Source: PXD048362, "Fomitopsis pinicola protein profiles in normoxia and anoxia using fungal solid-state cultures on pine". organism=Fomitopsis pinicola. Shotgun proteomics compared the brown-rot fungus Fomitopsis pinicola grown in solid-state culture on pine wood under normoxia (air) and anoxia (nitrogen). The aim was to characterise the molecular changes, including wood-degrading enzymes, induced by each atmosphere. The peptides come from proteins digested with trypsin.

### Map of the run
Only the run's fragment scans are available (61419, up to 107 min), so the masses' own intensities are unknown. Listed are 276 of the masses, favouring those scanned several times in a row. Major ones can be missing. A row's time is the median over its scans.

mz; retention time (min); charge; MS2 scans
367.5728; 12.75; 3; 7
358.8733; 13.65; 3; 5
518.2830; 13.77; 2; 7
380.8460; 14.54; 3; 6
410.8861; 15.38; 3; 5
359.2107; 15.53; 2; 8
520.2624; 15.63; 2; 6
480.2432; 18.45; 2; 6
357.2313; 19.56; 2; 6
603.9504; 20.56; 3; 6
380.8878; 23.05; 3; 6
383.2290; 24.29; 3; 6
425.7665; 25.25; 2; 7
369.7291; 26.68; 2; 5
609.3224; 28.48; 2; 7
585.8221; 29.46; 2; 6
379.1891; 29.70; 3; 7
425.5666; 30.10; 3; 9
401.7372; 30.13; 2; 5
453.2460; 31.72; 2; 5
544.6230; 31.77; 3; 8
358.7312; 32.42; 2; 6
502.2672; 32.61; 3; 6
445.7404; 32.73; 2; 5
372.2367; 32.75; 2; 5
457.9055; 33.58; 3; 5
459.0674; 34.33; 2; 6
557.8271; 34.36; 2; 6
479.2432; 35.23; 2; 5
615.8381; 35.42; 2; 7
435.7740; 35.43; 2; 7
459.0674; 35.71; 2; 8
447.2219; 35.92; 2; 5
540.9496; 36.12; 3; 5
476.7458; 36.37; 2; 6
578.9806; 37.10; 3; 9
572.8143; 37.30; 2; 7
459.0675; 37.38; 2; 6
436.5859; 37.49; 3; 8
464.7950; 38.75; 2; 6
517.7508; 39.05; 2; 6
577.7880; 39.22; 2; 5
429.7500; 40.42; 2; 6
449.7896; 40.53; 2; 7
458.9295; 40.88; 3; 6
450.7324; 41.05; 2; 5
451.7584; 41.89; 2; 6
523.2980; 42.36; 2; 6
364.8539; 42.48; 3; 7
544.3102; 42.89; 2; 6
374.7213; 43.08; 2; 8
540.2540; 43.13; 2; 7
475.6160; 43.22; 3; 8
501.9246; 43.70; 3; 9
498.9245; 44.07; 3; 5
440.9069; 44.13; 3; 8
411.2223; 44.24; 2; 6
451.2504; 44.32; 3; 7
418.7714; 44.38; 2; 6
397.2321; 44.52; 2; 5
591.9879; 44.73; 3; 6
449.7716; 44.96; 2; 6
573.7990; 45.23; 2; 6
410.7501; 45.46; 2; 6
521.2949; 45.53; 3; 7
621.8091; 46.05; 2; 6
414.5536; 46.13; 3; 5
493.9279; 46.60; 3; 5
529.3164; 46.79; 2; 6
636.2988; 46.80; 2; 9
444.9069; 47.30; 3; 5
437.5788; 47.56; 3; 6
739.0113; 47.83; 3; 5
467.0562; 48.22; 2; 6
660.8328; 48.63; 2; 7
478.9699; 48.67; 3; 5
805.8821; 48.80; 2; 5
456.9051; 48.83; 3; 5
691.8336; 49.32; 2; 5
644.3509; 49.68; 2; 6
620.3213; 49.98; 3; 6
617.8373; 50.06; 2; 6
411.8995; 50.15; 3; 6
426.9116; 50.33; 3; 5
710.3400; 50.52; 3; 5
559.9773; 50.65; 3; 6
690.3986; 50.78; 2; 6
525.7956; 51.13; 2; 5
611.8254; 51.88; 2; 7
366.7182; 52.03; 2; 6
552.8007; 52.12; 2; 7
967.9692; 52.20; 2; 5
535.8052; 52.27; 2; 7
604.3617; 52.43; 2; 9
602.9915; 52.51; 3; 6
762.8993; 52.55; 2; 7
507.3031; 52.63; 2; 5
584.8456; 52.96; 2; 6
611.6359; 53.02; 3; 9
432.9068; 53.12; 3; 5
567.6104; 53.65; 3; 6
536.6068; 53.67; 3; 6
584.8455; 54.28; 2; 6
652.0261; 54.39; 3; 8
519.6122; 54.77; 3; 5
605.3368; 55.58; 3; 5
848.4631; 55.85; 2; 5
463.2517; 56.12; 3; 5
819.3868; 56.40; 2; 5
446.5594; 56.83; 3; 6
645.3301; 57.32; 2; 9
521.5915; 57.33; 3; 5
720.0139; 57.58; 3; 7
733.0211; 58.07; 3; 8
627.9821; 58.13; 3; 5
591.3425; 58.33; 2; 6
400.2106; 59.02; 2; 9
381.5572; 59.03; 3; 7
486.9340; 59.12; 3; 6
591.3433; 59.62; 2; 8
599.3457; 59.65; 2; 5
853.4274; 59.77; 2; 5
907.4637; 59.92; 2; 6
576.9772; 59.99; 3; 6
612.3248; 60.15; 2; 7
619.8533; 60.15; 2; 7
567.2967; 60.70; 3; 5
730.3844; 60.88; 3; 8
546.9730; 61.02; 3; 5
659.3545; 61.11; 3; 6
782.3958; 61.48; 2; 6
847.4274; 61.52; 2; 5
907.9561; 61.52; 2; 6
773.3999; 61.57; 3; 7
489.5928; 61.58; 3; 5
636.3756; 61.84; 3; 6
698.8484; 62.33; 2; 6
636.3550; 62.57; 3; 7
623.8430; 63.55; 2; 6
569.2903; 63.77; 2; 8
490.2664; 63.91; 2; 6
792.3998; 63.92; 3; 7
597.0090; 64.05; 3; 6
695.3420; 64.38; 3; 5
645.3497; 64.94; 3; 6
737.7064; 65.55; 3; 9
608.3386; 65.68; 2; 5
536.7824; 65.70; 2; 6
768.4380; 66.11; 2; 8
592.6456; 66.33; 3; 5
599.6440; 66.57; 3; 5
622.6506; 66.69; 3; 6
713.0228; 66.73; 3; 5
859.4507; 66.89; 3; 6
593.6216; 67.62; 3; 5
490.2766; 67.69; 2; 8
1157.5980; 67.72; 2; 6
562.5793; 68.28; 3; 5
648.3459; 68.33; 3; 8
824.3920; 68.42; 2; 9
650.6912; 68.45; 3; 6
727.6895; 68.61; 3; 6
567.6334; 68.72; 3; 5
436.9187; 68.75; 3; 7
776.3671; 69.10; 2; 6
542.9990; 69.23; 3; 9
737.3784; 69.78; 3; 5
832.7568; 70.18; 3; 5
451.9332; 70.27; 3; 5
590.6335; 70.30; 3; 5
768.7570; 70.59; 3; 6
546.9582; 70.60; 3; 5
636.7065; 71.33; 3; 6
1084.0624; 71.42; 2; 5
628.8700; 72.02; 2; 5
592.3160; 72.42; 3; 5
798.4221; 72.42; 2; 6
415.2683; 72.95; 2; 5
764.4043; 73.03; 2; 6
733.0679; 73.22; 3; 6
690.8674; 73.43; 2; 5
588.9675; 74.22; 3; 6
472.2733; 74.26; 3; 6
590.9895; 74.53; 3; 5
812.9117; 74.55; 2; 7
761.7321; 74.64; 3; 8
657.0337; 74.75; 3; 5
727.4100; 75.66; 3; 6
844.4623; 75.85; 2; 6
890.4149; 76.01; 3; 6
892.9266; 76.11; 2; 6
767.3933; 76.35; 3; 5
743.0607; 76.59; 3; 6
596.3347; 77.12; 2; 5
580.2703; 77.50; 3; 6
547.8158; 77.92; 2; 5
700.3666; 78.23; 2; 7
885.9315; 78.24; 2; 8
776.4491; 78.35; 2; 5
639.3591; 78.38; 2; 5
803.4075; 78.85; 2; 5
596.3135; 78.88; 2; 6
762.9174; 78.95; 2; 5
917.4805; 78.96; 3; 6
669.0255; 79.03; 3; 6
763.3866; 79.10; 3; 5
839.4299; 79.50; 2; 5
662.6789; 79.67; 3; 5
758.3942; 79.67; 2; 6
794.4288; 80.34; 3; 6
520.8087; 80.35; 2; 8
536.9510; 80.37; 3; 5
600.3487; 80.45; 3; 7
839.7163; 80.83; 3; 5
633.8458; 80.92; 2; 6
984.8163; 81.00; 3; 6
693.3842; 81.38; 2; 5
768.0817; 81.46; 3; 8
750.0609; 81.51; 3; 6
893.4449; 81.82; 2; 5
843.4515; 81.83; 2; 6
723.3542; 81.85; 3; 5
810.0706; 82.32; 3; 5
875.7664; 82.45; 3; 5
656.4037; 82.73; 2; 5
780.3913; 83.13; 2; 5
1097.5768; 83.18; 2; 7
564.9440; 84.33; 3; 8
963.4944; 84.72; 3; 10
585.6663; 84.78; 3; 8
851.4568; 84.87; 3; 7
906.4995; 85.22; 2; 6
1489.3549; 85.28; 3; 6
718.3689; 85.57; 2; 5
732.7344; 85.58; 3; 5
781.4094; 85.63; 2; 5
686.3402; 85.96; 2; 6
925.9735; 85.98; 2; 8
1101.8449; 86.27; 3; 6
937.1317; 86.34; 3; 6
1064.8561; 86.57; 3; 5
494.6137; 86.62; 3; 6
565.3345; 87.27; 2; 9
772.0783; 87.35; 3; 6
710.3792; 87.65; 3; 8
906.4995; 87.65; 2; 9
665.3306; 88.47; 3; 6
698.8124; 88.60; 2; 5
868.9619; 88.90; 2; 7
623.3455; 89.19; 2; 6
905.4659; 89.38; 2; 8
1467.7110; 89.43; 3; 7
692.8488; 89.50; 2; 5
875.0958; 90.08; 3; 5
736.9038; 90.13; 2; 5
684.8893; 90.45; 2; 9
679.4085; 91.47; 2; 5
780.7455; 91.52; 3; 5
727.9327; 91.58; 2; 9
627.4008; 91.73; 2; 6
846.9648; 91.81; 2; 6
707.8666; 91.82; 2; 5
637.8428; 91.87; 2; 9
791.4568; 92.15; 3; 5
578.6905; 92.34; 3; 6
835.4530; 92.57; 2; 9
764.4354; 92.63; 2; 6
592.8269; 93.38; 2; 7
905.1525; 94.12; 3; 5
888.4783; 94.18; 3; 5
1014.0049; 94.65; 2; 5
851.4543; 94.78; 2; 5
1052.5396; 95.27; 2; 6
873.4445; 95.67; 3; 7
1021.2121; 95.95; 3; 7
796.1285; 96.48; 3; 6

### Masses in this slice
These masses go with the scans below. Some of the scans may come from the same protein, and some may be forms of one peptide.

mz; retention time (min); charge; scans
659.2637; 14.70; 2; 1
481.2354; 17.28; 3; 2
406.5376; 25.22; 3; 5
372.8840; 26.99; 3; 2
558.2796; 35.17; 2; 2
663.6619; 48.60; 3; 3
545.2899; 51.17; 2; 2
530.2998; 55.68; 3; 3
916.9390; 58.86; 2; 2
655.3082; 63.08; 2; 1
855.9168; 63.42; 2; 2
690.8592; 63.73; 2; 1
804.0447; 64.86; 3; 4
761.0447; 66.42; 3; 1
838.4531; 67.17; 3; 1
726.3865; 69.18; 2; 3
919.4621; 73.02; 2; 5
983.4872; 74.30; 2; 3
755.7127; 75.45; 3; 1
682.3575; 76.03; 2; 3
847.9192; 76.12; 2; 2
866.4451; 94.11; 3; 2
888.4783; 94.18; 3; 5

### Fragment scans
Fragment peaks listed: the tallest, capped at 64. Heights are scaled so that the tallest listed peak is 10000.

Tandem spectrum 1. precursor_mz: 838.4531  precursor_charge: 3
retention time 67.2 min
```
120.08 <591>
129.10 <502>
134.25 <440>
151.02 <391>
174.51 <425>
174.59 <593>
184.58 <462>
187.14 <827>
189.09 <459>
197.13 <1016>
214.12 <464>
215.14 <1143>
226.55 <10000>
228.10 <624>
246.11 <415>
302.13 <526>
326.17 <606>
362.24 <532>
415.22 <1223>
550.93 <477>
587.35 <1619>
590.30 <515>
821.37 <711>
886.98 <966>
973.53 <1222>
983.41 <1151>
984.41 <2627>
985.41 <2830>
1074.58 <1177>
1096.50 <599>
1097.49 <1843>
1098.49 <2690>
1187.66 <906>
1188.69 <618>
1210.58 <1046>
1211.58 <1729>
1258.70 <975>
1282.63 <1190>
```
Annotation: 129.10 is y(1)-H2O, 187.14 is a(2), 197.13 is b(2)-H2O, 215.14 is b(2), 302.13 is int. TEA, 326.17 is b(3)-H2O, 362.24 is y(3), 415.22 is b(4), 587.35 is y(5), 886.98 is y(17)²⁺, 973.53 is y(9), 1074.58 is y(10), 1187.66 is y(11), 1258.70 is y(12)
Candidates, best first:
1) LTEAINVSIDQAALTGESLPQSKK, highly likely
Protein: Plasma membrane ATPase (FOMPIDRAFT_1025507, S8FCA1, Fomitopsis schrenkii)

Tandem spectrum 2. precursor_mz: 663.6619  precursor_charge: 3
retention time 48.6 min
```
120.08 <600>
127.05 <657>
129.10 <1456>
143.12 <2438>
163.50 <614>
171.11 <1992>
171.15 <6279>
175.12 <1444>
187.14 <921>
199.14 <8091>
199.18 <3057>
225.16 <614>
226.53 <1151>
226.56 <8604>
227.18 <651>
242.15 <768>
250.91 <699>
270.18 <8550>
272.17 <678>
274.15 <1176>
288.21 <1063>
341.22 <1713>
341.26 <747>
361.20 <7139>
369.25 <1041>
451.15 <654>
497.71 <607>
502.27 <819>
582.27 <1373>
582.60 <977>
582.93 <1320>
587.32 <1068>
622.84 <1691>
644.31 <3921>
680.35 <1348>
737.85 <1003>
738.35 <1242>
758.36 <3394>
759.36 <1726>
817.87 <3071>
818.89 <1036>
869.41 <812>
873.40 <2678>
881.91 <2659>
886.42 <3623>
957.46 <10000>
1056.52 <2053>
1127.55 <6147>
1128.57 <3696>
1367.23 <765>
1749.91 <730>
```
Annotation: 175.12 is y(1), 199.18 is a(2), 227.18 is b(2), 502.27 is y(8)²⁺, 587.32 is y(10)²⁺, 622.84 is y(11)²⁺, 680.35 is y(12)²⁺, 737.85 is y(13)²⁺, 738.35 is y(13)²⁺ M+1, 817.87 is y(14)²⁺, 873.40 is y(15)-NH3²⁺, 881.91 is y(15)²⁺
Candidates, best first:
1) LLQC(+57.02)DDAGLTEEEALRR, almost certain
Protein: Plasma membrane ATPase (FOMPIDRAFT_1025507, S8FCA1, Fomitopsis schrenkii)
Likely also present: VVAVAQNPADWR (2+, m/z 663.35): 199.14 is b(2), 270.18 is b(3), 361.20 is y(2), 369.25 is b(4), 758.36 is y(6), 886.42 is y(7), 957.46 is y(8)

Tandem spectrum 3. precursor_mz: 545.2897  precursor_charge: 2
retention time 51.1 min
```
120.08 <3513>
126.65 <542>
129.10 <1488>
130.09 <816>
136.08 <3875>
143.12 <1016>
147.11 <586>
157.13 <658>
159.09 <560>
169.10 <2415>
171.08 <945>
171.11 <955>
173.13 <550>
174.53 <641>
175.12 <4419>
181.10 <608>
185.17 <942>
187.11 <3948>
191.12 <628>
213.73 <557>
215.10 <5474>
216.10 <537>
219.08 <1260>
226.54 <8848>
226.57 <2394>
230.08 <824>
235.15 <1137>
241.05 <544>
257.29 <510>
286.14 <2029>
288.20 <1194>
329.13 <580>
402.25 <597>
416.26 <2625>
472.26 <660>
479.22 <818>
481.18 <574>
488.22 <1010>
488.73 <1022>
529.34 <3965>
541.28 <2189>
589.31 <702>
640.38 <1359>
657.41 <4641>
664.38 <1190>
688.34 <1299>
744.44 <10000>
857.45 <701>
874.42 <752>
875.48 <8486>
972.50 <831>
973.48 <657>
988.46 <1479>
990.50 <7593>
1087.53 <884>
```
Annotation: 175.12 is y(1), 187.11 is a(2), 215.10 is b(2), 216.10 is int. SQ, 219.08 is int. MS, 288.20 is y(2), 416.26 is y(3), 529.34 is y(4), 640.38 is y(5)-NH3, 657.41 is y(5), 744.44 is y(6), 875.48 is y(7), 972.50 is y(8)-H2O, 973.48 is y(8)-NH3, 990.50 is y(8)
Candidates, best first:
1) VDMSQIQLR, almost certain
Protein: Plasma membrane ATPase (FOMPIDRAFT_1025507, S8FCA1, Fomitopsis schrenkii)
Likely also present: LGDVYVNDAFGTAHR (3+, m/z 545.60): 171.11 is b(2), 286.14 is b(3), 541.28 is y(5), 988.46 is y(9), 1087.53 is y(10)

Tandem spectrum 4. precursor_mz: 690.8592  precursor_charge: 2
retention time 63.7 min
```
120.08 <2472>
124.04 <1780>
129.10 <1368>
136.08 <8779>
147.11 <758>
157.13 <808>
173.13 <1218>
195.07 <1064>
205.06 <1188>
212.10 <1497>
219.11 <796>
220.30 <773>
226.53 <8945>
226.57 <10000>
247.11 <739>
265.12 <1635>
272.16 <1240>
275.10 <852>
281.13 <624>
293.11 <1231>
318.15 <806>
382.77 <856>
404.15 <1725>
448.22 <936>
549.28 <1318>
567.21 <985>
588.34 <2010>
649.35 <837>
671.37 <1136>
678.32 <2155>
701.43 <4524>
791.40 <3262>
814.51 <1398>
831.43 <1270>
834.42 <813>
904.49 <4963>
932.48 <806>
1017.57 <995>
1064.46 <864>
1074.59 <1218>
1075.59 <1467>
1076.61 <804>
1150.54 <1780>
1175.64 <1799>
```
Annotation: 205.06 is b(2), 272.16 is int. TGI, 549.28 is y(4), 678.32 is y(5), 791.40 is y(6), 831.43 is b(8), 904.49 is y(7), 1017.57 is y(8), 1074.59 is y(9), 1075.59 is y(9) M+1, 1175.64 is y(10)
Candidates, best first:
1) GM(+15.99)TGIIIELC(+57.02)TR isolated at M+1, almost certain
Protein: Plasma membrane ATPase (FOMPIDRAFT_1025507, S8FCA1, Fomitopsis schrenkii)

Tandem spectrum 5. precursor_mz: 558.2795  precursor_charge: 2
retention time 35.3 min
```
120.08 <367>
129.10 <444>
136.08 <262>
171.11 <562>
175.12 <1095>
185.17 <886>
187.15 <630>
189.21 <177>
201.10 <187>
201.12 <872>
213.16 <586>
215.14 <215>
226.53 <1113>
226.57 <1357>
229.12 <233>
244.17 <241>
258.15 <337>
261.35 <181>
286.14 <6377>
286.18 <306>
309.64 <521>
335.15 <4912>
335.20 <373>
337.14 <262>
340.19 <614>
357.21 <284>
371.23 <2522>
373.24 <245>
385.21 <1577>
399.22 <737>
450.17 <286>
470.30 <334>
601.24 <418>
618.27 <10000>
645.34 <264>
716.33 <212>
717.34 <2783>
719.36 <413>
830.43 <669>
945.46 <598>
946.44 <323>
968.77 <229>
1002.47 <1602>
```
Annotation: 171.11 is b(2), 175.12 is y(1), 185.17 is int. IV-CO, 201.12 is int. DI-CO, 213.16 is int. IV, 229.12 is int. DI, 258.15 is a(3), 286.14 is b(3), 309.64 is y(5)²⁺, 335.15 is y(2), 371.23 is a(4), 385.21 is int. GDIV, 399.22 is b(4), 450.17 is y(3), 601.24 is y(5)-NH3, 618.27 is y(5), 717.34 is y(6), 830.43 is y(7), 1002.47 is y(9)
Candidates, best first:
1) IGDIVPADC(+57.02)R, almost certain
Protein: Plasma membrane ATPase (FOMPIDRAFT_1025507, S8FCA1, Fomitopsis schrenkii)

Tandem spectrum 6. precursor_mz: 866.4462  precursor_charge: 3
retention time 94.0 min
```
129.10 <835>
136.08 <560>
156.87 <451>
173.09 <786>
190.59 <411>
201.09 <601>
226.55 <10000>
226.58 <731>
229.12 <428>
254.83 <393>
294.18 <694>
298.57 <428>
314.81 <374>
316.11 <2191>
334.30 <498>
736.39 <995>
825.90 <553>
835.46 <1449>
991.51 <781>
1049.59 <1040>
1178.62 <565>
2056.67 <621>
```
Annotation: 129.10 is y(1)-H2O, 136.08 is immonium Y, 173.09 is a(2), 201.09 is b(2), 294.18 is y(2), 316.11 is b(3), 736.39 is y(6), 835.46 is y(7), 1049.59 is y(9), 1178.62 is y(10)
Candidates, best first:
1) AEDLYDKEKVDLETIVVEDVFK, highly likely
Protein: Plasma membrane ATPase (FOMPIDRAFT_1025507, S8FCA1, Fomitopsis schrenkii)

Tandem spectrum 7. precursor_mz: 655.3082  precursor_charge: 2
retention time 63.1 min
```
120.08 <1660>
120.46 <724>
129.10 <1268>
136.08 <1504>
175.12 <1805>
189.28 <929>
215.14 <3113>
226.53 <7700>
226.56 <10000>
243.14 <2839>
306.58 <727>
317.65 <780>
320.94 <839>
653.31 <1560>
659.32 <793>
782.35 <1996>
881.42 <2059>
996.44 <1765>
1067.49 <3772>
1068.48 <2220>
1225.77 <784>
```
Annotation: 120.08 is immonium F, 175.12 is y(1), 215.14 is a(2), 243.14 is b(2), 653.31 is y(5), 782.35 is y(6), 881.42 is y(7), 996.44 is y(8), 1067.49 is y(9)
Candidates, best first:
1) LEADVEEFAMR, almost certain
Protein: Plasma membrane ATPase (FOMPIDRAFT_1025507, S8FCA1, Fomitopsis schrenkii)

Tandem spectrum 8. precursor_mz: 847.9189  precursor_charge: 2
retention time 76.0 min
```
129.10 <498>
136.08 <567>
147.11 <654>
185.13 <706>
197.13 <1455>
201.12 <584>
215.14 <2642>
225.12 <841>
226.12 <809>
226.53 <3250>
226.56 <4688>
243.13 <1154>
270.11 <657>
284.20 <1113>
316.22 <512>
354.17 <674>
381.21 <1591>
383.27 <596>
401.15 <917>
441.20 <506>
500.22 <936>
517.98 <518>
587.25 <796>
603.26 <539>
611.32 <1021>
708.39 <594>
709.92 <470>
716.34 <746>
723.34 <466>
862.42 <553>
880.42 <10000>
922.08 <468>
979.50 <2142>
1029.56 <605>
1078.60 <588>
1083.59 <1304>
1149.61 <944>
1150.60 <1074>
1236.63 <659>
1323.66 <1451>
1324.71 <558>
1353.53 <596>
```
Annotation: 129.10 is y(1)-H2O, 147.11 is y(1), 197.13 is int. VP, 215.14 is a(2), 225.12 is b(2)-H2O, 243.13 is b(2), 270.11 is int. PGD, 354.17 is b(3)-H2O, 381.21 is y(3), 401.15 is int. PGDM, 441.20 is b(4)-H2O, 500.22 is int. PGDMV, 587.25 is int. PGDMVS, 603.26 is b(6), 611.32 is y(5), 716.34 is b(7), 862.42 is y(8)-H2O, 880.42 is y(8), 979.50 is y(9), 1149.61 is y(11), 1236.63 is y(12), 1323.66 is y(13)
Candidates, best first:
1) EIESSGLVPGDMVSFK, almost certain
Protein: Plasma membrane ATPase (FOMPIDRAFT_1025507, S8FCA1, Fomitopsis schrenkii)

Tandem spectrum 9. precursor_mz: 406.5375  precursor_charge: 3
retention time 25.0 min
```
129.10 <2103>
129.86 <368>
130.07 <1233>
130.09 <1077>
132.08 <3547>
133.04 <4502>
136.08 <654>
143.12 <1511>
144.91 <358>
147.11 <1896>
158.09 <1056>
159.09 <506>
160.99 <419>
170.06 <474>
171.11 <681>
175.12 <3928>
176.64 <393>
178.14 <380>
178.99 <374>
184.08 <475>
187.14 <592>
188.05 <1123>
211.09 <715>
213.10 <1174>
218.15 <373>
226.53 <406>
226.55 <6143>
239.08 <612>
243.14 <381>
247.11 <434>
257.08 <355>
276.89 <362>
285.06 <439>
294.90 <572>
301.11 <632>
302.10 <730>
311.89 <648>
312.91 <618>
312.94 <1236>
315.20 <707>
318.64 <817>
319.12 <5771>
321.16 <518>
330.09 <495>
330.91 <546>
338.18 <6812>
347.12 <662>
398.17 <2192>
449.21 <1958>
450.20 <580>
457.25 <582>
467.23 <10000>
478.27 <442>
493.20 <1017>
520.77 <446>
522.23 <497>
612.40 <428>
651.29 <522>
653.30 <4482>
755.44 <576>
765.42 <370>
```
Annotation: 129.10 is y(1)-H2O, 130.09 is y(1)-NH3, 136.08 is immonium Y, 143.12 is a(2), 147.11 is y(1), 171.11 is b(2), 218.15 is y(2), 315.20 is y(3), 478.27 is y(4)
Candidates, best first:
1) LGLGDHM(+15.99)YPAK, highly likely
Protein: Plasma membrane ATPase (FOMPIDRAFT_1025507, S8FCA1, Fomitopsis schrenkii)

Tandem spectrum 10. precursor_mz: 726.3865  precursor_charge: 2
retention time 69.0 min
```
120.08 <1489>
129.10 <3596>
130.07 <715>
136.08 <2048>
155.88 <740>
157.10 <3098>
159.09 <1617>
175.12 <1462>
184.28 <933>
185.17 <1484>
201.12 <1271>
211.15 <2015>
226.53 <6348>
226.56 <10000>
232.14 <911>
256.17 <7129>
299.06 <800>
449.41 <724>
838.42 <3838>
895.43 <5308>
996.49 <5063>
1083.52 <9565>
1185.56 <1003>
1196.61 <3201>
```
Annotation: 120.08 is immonium F, 129.10 is a(2), 157.10 is b(2), 175.12 is y(1), 201.12 is int. IS, 232.14 is y(2), 256.17 is b(3), 838.42 is y(7), 895.43 is y(8), 996.49 is y(9), 1083.52 is y(10), 1196.61 is y(11)
Candidates, best first:
1) GVVISTGPNTFFGR, almost certain
Protein: Plasma membrane ATPase (FOMPIDRAFT_1025507, S8FCA1, Fomitopsis schrenkii)

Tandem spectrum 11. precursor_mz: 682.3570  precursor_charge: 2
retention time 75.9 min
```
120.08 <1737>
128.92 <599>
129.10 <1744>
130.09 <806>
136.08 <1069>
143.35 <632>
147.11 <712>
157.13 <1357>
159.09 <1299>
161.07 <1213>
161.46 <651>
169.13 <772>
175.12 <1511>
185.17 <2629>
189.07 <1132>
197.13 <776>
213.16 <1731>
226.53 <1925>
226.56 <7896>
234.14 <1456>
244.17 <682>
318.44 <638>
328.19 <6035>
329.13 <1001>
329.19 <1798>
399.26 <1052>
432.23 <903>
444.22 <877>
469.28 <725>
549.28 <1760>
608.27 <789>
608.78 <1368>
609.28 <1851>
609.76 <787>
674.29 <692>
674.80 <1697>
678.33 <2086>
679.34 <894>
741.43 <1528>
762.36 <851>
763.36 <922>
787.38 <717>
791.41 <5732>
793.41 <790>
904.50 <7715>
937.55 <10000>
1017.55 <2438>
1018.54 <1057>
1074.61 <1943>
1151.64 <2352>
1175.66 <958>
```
Annotation: 161.07 is a(2), 175.12 is y(1), 189.07 is b(2), 329.13 is b(4)-H2O, 549.28 is y(4), 678.33 is y(5), 791.41 is y(6), 904.50 is y(7), 1074.61 is y(9), 1175.66 is y(10)
Candidates, best first:
1) GMTGIIIELC(+57.02)TR, almost certain
Protein: Plasma membrane ATPase (FOMPIDRAFT_1025507, S8FCA1, Fomitopsis schrenkii)

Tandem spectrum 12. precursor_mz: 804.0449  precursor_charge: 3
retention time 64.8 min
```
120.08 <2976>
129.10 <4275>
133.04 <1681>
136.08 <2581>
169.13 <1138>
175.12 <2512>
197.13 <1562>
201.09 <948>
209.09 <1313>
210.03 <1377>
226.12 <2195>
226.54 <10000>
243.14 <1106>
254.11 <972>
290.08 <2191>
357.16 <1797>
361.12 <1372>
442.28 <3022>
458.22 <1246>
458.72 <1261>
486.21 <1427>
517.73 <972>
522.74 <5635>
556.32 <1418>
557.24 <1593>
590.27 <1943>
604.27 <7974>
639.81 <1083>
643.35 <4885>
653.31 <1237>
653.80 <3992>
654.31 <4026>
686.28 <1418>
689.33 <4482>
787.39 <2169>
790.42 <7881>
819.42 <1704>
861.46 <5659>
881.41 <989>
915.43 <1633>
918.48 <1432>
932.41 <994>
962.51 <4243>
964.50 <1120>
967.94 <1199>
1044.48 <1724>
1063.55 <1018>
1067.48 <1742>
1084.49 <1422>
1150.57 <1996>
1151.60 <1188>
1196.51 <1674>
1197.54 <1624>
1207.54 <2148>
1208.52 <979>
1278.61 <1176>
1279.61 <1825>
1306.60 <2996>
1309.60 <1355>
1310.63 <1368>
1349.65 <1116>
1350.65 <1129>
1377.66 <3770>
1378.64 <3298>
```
Relative to scan 7, this peptide measures about 1100.51 Da heavier. Shared peaks include scan 7's y(1), y(5), y(7) and y(9).
Annotation: 120.08 is immonium F, 175.12 is y(1), 226.12 is b(2)-NH3, 243.14 is b(2), 357.16 is b(6)-NH3²⁺, 653.31 is y(5), 881.41 is y(7), 1044.48 is b(18)-NH3²⁺, 1067.48 is y(9), 1084.49 is y(18)²⁺, 1196.51 is y(10), 1309.60 is y(11)
Candidates, best first:
1) NKTEEQENKLEADVEEFAMR, highly likely
Protein: Plasma membrane ATPase (FOMPIDRAFT_1025507, S8FCA1, Fomitopsis schrenkii)

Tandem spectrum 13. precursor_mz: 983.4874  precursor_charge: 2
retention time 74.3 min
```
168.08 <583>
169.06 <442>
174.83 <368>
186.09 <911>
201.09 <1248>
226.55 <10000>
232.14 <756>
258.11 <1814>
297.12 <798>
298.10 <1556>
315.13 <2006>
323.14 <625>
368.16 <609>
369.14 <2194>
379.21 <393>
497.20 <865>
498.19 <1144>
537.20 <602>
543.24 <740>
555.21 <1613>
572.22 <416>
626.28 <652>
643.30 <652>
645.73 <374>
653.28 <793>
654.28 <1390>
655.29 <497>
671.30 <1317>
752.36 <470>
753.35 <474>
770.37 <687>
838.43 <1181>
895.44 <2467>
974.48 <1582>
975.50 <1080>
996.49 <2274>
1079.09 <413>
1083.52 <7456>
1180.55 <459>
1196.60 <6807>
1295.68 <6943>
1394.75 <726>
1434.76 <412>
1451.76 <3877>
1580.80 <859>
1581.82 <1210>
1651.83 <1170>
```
Against scan 10, the neutral mass is about 514.20 Da heavier. The peaks in common include scan 10's y(2), y(7), y(8), y(9), y(10) and y(11). Shifted by that mass: that scan's b(2) to 671.30 (b(7) here), b(3) to 770.37 (b(8) here).
Annotation: 168.08 is b(2)-H2O, 169.06 is b(2)-NH3, 186.09 is b(2), 201.09 is int. EA, 232.14 is y(2), 258.11 is int. GEA, 297.12 is b(3)-H2O, 298.10 is b(3)-NH3, 315.13 is b(3), 368.16 is b(4)-H2O, 369.14 is b(4)-NH3, 379.21 is y(3), 497.20 is b(5)-H2O, 498.19 is b(5)-NH3, 555.21 is b(6)-NH3, 643.30 is a(7), 653.28 is b(7)-H2O, 654.28 is b(7)-NH3, 671.30 is b(7), 752.36 is b(8)-H2O, 753.35 is b(8)-NH3, 770.37 is b(8), 838.43 is y(7), 895.44 is y(8), 974.48 is parent-H2O²⁺, 996.49 is y(9), 1083.52 is y(10), 1196.60 is y(11), 1295.68 is y(12), 1394.75 is y(13), 1434.76 is y(14)-NH3, 1451.76 is y(14), 1580.80 is y(15), 1581.82 is y(15) M+1, 1651.83 is y(16)
Candidates, best first:
1) QGEAEGVVISTGPNTFFGR, almost certain
Protein: Plasma membrane ATPase (FOMPIDRAFT_1025507, S8FCA1, Fomitopsis schrenkii)

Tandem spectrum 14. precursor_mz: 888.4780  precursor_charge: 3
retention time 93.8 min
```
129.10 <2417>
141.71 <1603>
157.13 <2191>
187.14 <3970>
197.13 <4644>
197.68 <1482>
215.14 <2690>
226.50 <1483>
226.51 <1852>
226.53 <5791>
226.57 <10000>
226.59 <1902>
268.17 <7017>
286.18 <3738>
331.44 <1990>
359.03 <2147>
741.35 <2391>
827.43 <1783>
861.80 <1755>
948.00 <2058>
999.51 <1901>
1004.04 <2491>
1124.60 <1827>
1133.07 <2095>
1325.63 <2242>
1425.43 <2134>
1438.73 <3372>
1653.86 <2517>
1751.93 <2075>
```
Annotation: 129.10 is y(1)-H2O, 187.14 is a(2), 197.13 is b(2)-H2O, 215.14 is b(2), 268.17 is b(3)-H2O, 286.18 is b(3), 1004.04 is y(19)²⁺, 1325.63 is y(12), 1438.73 is y(13), 1751.93 is y(16)
Candidates, best first:
1) ITAIEELAAVTILC(+57.02)SDKTGTLTTNK, highly likely
Protein: Plasma membrane ATPase (FOMPIDRAFT_1025507, S8FCA1, Fomitopsis schrenkii)

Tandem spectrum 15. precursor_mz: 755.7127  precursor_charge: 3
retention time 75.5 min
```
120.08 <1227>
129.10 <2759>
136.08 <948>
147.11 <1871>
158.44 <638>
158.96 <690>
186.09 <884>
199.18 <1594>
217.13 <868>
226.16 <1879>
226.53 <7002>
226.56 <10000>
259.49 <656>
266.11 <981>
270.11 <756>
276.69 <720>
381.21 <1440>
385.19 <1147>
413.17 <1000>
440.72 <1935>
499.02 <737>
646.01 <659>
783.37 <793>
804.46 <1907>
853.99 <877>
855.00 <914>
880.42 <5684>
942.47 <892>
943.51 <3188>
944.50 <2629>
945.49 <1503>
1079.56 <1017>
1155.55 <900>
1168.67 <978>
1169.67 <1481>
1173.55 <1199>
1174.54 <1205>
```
Compared with scan 8, this peptide measures about 570.29 Da heavier. Recurring here: that scan's y(1), y(3) and y(8). Moved by the same mass: scan 8's b(6) to 1173.55 (b(11) here).
Annotation: 120.08 is immonium F, 129.10 is y(1)-H2O, 147.11 is y(1), 270.11 is int. PGD, 381.21 is y(3), 440.72 is y(8)²⁺, 783.37 is y(7), 880.42 is y(8), 942.47 is b(8), 1155.55 is b(11)-H2O, 1173.55 is b(11)
Candidates, best first:
1) AGQWKEIESSGLVPGDMVSFK, highly likely
Protein: Plasma membrane ATPase (FOMPIDRAFT_1025507, S8FCA1, Fomitopsis schrenkii)

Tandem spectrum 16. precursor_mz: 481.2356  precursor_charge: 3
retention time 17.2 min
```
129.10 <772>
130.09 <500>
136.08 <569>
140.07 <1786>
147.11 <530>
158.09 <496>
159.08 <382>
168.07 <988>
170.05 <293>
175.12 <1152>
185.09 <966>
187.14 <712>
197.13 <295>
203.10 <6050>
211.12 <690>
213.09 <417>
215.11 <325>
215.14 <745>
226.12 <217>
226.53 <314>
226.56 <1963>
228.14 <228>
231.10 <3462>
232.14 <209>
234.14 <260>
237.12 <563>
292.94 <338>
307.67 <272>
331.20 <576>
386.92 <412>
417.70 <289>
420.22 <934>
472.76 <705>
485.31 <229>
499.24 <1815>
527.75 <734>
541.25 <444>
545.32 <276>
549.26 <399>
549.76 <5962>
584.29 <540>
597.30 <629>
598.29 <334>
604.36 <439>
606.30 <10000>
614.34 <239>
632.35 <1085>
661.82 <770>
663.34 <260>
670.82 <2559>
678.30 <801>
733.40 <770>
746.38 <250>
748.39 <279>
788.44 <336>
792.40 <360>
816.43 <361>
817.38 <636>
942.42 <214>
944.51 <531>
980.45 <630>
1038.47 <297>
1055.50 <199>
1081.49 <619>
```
Annotation: 136.08 is immonium Y, 158.09 is y(1)-NH3, 159.08 is int. TG, 175.12 is y(1), 187.14 is int. IT-CO, 197.13 is int. IT-H2O, 203.10 is a(2), 213.09 is b(2)-H2O, 215.11 is y(2)-NH3, 215.14 is int. IT, 231.10 is b(2), 232.14 is y(2), 417.70 is y(7)²⁺, 420.22 is y(4), 499.24 is y(8)²⁺, 549.26 is y(5), 549.76 is y(9)²⁺, 597.30 is y(10)-H2O²⁺, 606.30 is y(10)²⁺, 661.82 is y(11)-H2O²⁺, 670.82 is y(11)²⁺, 678.30 is y(6), 746.38 is b(6)-H2O, 817.38 is y(7)-NH3, 1081.49 is y(9)-NH3
Candidates, best first:
1) TEITYREESTGR, almost certain
Protein: Plasma membrane ATPase (FOMPIDRAFT_1025507, S8FCA1, Fomitopsis schrenkii)

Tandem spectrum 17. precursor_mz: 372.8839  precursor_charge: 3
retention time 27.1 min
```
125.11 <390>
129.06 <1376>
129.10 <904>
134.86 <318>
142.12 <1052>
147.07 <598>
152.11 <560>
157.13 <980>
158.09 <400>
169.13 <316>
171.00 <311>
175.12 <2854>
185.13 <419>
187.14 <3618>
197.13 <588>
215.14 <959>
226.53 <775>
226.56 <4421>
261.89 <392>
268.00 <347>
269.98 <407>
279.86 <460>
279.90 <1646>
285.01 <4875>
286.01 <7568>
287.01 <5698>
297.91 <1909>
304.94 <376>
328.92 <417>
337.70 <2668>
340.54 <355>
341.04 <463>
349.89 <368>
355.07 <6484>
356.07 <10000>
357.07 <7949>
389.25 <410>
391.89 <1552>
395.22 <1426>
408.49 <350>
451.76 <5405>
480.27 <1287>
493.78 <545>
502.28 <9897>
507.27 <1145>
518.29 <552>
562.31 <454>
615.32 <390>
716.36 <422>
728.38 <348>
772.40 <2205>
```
Annotation: 158.09 is y(1)-NH3, 175.12 is y(1), 187.14 is a(2), 197.13 is b(2)-H2O, 215.14 is b(2), 337.70 is y(5)²⁺, 389.25 is y(3), 395.22 is y(6)²⁺, 451.76 is y(7)²⁺, 502.28 is y(8)²⁺, 518.29 is y(4), 772.40 is y(6)-NH3
Candidates, best first:
1) LTIDRETIR, almost certain
Protein: Plasma membrane ATPase (FOMPIDRAFT_1025507, S8FCA1, Fomitopsis schrenkii)

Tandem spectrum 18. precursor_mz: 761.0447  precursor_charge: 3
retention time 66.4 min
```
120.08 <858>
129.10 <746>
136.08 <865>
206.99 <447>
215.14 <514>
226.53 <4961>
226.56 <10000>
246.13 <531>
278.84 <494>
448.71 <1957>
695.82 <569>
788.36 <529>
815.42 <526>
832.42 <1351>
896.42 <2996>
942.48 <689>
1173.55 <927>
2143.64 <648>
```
Compared with scan 15, this peptide measures about 16.00 Da heavier. Shared peaks include that scan's b(8) and b(11). Shifted by that mass, divided by the ion's charge: scan 15's y(8) to 896.42, y(8)²⁺ to 448.71.
Annotation: 120.08 is immonium F, 129.10 is y(1)-H2O, 448.71 is y(8)²⁺, 832.42 is y(8)-CH4SO, 896.42 is y(8), 942.48 is b(8), 1173.55 is b(11)
Candidates, best first:
1) AGQWKEIESSGLVPGDM(+15.99)VSFK, about even
Protein: Plasma membrane ATPase (FOMPIDRAFT_1025507, S8FCA1, Fomitopsis schrenkii), if the peptide is right

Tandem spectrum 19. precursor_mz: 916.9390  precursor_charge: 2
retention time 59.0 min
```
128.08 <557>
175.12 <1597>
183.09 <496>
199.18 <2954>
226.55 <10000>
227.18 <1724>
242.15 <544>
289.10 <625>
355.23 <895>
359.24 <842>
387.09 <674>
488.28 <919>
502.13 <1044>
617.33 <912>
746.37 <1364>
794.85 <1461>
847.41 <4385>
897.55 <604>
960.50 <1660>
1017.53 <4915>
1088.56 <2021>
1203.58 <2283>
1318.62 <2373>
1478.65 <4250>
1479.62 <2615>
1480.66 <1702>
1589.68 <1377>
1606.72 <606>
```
Annotation: 175.12 is y(1), 199.18 is a(2), 227.18 is b(2), 242.15 is int. LQ, 289.10 is int. QC(+57.02), 355.23 is b(3), 359.24 is y(3), 488.28 is y(4), 617.33 is y(5), 746.37 is y(6), 794.85 is y(14)-H2O²⁺, 847.41 is y(7), 960.50 is y(8), 1017.53 is y(9), 1088.56 is y(10), 1203.58 is y(11), 1318.62 is y(12), 1478.65 is y(13), 1589.68 is y(14)-NH3, 1606.72 is y(14)
Candidates, best first:
1) LLQC(+57.02)DDAGLTEEEALR, almost certain
Protein: Plasma membrane ATPase (FOMPIDRAFT_1025507, S8FCA1, Fomitopsis schrenkii)

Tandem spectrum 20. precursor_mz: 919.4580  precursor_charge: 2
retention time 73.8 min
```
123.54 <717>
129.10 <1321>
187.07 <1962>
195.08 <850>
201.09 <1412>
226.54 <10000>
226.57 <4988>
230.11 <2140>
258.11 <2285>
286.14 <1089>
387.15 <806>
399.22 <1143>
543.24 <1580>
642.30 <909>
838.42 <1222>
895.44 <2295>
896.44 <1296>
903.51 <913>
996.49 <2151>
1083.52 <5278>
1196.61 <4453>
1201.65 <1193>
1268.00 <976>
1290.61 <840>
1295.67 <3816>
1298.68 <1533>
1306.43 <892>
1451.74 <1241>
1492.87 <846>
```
Compared with scan 13, this peptide measures about 128.06 Da lighter. Recurring here: that scan's y(7), y(8), y(9), y(10), y(11), y(12) and y(14). Shifted by that mass: scan 13's b(3) to 187.07 (b(2) here), b(7) to 543.24 (b(6) here), b(8) to 642.30 (b(7) here).
Annotation: 187.07 is b(2), 201.09 is int. EA, 230.11 is a(3), 258.11 is b(3), 286.14 is int. EGV, 387.15 is b(4), 543.24 is b(6), 642.30 is b(7), 838.42 is y(7), 895.44 is y(8), 996.49 is y(9), 1083.52 is y(10), 1196.61 is y(11), 1295.67 is y(12), 1451.74 is y(14)
Candidates, best first:
1) GEAEGVVISTGPNTFFGR, almost certain
Protein: Plasma membrane ATPase (FOMPIDRAFT_1025507, S8FCA1, Fomitopsis schrenkii)

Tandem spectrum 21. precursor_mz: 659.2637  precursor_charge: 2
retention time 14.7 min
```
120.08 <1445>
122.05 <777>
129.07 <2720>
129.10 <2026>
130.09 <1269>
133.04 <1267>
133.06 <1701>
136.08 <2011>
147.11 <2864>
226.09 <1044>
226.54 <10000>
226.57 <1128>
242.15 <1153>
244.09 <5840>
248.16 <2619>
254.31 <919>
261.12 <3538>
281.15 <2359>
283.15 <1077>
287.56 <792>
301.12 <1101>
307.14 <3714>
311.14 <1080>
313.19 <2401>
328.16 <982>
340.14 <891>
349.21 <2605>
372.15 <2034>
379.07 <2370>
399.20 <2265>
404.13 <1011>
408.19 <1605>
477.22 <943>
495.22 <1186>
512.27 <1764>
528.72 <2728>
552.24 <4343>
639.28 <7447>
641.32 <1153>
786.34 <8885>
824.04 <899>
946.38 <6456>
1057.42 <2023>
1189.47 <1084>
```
Annotation: 120.08 is immonium F, 129.07 is b(2), 129.10 is y(1)-H2O, 130.09 is y(1)-NH3, 133.04 is immonium C(cam), 147.11 is y(1), 226.09 is b(3)-H2O, 244.09 is b(3), 301.12 is int. GDQ, 307.14 is y(2), 311.14 is y(6)-H2O²⁺, 372.15 is b(4), 408.19 is y(3), 477.22 is y(4)-H2O, 495.22 is y(4), 528.72 is y(9)-H2O²⁺, 552.24 is y(5), 639.28 is y(6), 786.34 is y(7), 946.38 is y(8), 1057.42 is y(9)-NH3, 1189.47 is y(10)
Candidates, best first:
1) AGDQC(+57.02)FSGSTC(+57.02)K, almost certain
Protein: Plasma membrane ATPase (FOMPIDRAFT_1025507, S8FCA1, Fomitopsis schrenkii)

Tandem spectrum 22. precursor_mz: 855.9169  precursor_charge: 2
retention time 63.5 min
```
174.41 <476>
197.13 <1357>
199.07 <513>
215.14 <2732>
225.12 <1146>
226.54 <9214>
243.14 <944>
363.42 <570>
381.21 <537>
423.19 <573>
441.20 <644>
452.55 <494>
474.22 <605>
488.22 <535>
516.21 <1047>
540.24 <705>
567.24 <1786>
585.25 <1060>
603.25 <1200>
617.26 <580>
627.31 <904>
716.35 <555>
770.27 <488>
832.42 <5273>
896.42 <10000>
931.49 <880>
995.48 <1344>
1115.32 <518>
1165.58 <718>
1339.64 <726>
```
Compared with scan 8, the neutral mass is about 16.00 Da heavier. Shared peaks include scan 8's b(2), b(6), b(7) and y(3). Shifted by that mass: scan 8's y(5) to 627.31, y(8) to 896.42, y(9) to 995.48, y(11) to 1165.58, y(13) to 1339.64.
Annotation: 197.13 is int. VP, 215.14 is a(2), 225.12 is b(2)-H2O, 243.14 is b(2), 381.21 is y(3), 441.20 is b(4)-H2O, 516.21 is int. PGDM(+15.99)V, 585.25 is b(6)-H2O, 603.25 is b(6), 627.31 is y(5), 716.35 is b(7), 832.42 is y(8)-CH4SO, 896.42 is y(8), 995.48 is y(9), 1165.58 is y(11), 1339.64 is y(13)
Candidates, best first:
1) EIESSGLVPGDM(+15.99)VSFK, almost certain
Protein: Plasma membrane ATPase (FOMPIDRAFT_1025507, S8FCA1, Fomitopsis schrenkii)

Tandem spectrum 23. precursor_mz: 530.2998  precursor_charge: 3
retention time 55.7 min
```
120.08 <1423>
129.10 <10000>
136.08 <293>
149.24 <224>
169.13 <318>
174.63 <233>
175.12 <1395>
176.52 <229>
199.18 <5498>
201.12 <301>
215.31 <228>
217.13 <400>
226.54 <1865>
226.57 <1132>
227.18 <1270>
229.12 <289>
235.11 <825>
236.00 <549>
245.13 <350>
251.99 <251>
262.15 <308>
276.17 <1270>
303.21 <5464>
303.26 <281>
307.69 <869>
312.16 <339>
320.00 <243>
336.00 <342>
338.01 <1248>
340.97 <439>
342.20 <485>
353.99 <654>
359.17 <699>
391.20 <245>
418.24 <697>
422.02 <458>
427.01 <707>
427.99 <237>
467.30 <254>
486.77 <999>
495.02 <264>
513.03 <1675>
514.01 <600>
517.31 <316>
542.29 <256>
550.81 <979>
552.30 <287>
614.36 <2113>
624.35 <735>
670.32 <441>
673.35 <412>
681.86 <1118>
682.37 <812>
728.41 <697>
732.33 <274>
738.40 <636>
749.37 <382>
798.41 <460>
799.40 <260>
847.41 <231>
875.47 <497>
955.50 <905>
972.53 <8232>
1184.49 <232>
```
Annotation: 120.08 is immonium F, 175.12 is y(1), 199.18 is a(2), 201.12 is int. LD-CO, 217.13 is int. PF-CO, 227.18 is b(2), 229.12 is int. LD, 245.13 is int. PF, 276.17 is int. FK, 303.21 is y(2), 307.69 is y(5)²⁺, 342.20 is b(3), 359.17 is int. PFN, 391.20 is int. DFK, 418.24 is y(3), 486.77 is y(8)²⁺, 517.31 is y(4), 550.81 is y(9)²⁺, 614.36 is y(5), 624.35 is y(10)²⁺, 670.32 is int. PFNPVD, 673.35 is y(11)-NH3²⁺, 681.86 is y(11)²⁺, 728.41 is y(6), 738.40 is y(12)²⁺, 875.47 is y(7), 955.50 is y(8)-NH3, 972.53 is y(8)
Candidates, best first:
1) LLDFKPFNPVDKR, almost certain
Protein: Plasma membrane ATPase (FOMPIDRAFT_1025507, S8FCA1, Fomitopsis schrenkii)

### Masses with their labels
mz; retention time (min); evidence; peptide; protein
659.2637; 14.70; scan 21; AGDQC(+57.02)FSGSTC(+57.02)K; Plasma membrane ATPase (S8FCA1)
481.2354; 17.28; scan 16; TEITYREESTGR; Plasma membrane ATPase (S8FCA1)
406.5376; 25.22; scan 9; LGLGDHM(+15.99)YPAK; Plasma membrane ATPase (S8FCA1)
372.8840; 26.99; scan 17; LTIDRETIR; Plasma membrane ATPase (S8FCA1)
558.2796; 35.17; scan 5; IGDIVPADC(+57.02)R; Plasma membrane ATPase (S8FCA1)
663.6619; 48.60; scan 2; LLQC(+57.02)DDAGLTEEEALRR; Plasma membrane ATPase (S8FCA1)
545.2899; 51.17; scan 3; VDMSQIQLR; Plasma membrane ATPase (S8FCA1)
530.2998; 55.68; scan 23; LLDFKPFNPVDKR; Plasma membrane ATPase (S8FCA1)
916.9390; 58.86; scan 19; LLQC(+57.02)DDAGLTEEEALR; Plasma membrane ATPase (S8FCA1)
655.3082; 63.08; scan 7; LEADVEEFAMR; Plasma membrane ATPase (S8FCA1)
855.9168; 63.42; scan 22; EIESSGLVPGDM(+15.99)VSFK; Plasma membrane ATPase (S8FCA1)
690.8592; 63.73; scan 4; GM(+15.99)TGIIIELC(+57.02)TR isolated at M+1; Plasma membrane ATPase (S8FCA1)
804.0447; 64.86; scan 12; NKTEEQENKLEADVEEFAMR; Plasma membrane ATPase (S8FCA1)
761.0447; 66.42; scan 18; AGQWKEIESSGLVPGDM(+15.99)VSFK (uncertain); Plasma membrane ATPase (S8FCA1), if the peptide is right
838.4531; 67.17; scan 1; LTEAINVSIDQAALTGESLPQSKK; Plasma membrane ATPase (S8FCA1)
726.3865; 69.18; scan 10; GVVISTGPNTFFGR; Plasma membrane ATPase (S8FCA1)
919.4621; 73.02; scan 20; GEAEGVVISTGPNTFFGR; Plasma membrane ATPase (S8FCA1)
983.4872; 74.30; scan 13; QGEAEGVVISTGPNTFFGR; Plasma membrane ATPase (S8FCA1)
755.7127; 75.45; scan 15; AGQWKEIESSGLVPGDMVSFK; Plasma membrane ATPase (S8FCA1)
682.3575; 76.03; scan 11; GMTGIIIELC(+57.02)TR; Plasma membrane ATPase (S8FCA1)
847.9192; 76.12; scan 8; EIESSGLVPGDMVSFK; Plasma membrane ATPase (S8FCA1)
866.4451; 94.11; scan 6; AEDLYDKEKVDLETIVVEDVFK; Plasma membrane ATPase (S8FCA1)
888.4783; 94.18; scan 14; ITAIEELAAVTILC(+57.02)SDKTGTLTTNK; Plasma membrane ATPase (S8FCA1)

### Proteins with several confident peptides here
- Scans 1, 2, 3, 4, 5, 6, 7, 8, 9, 10, 11, 12, 13, 14, 15, 16, 17, 19, 20, 21, 22 and 23: 20 peptides of Plasma membrane ATPase (FOMPIDRAFT_1025507, S8FCA1, Fomitopsis schrenkii). These scans cover residues 50-97, 193-278, 371-404, 450-474, 481-512 and 584-594 of its 1001 residues. Scan 18 may belong here too.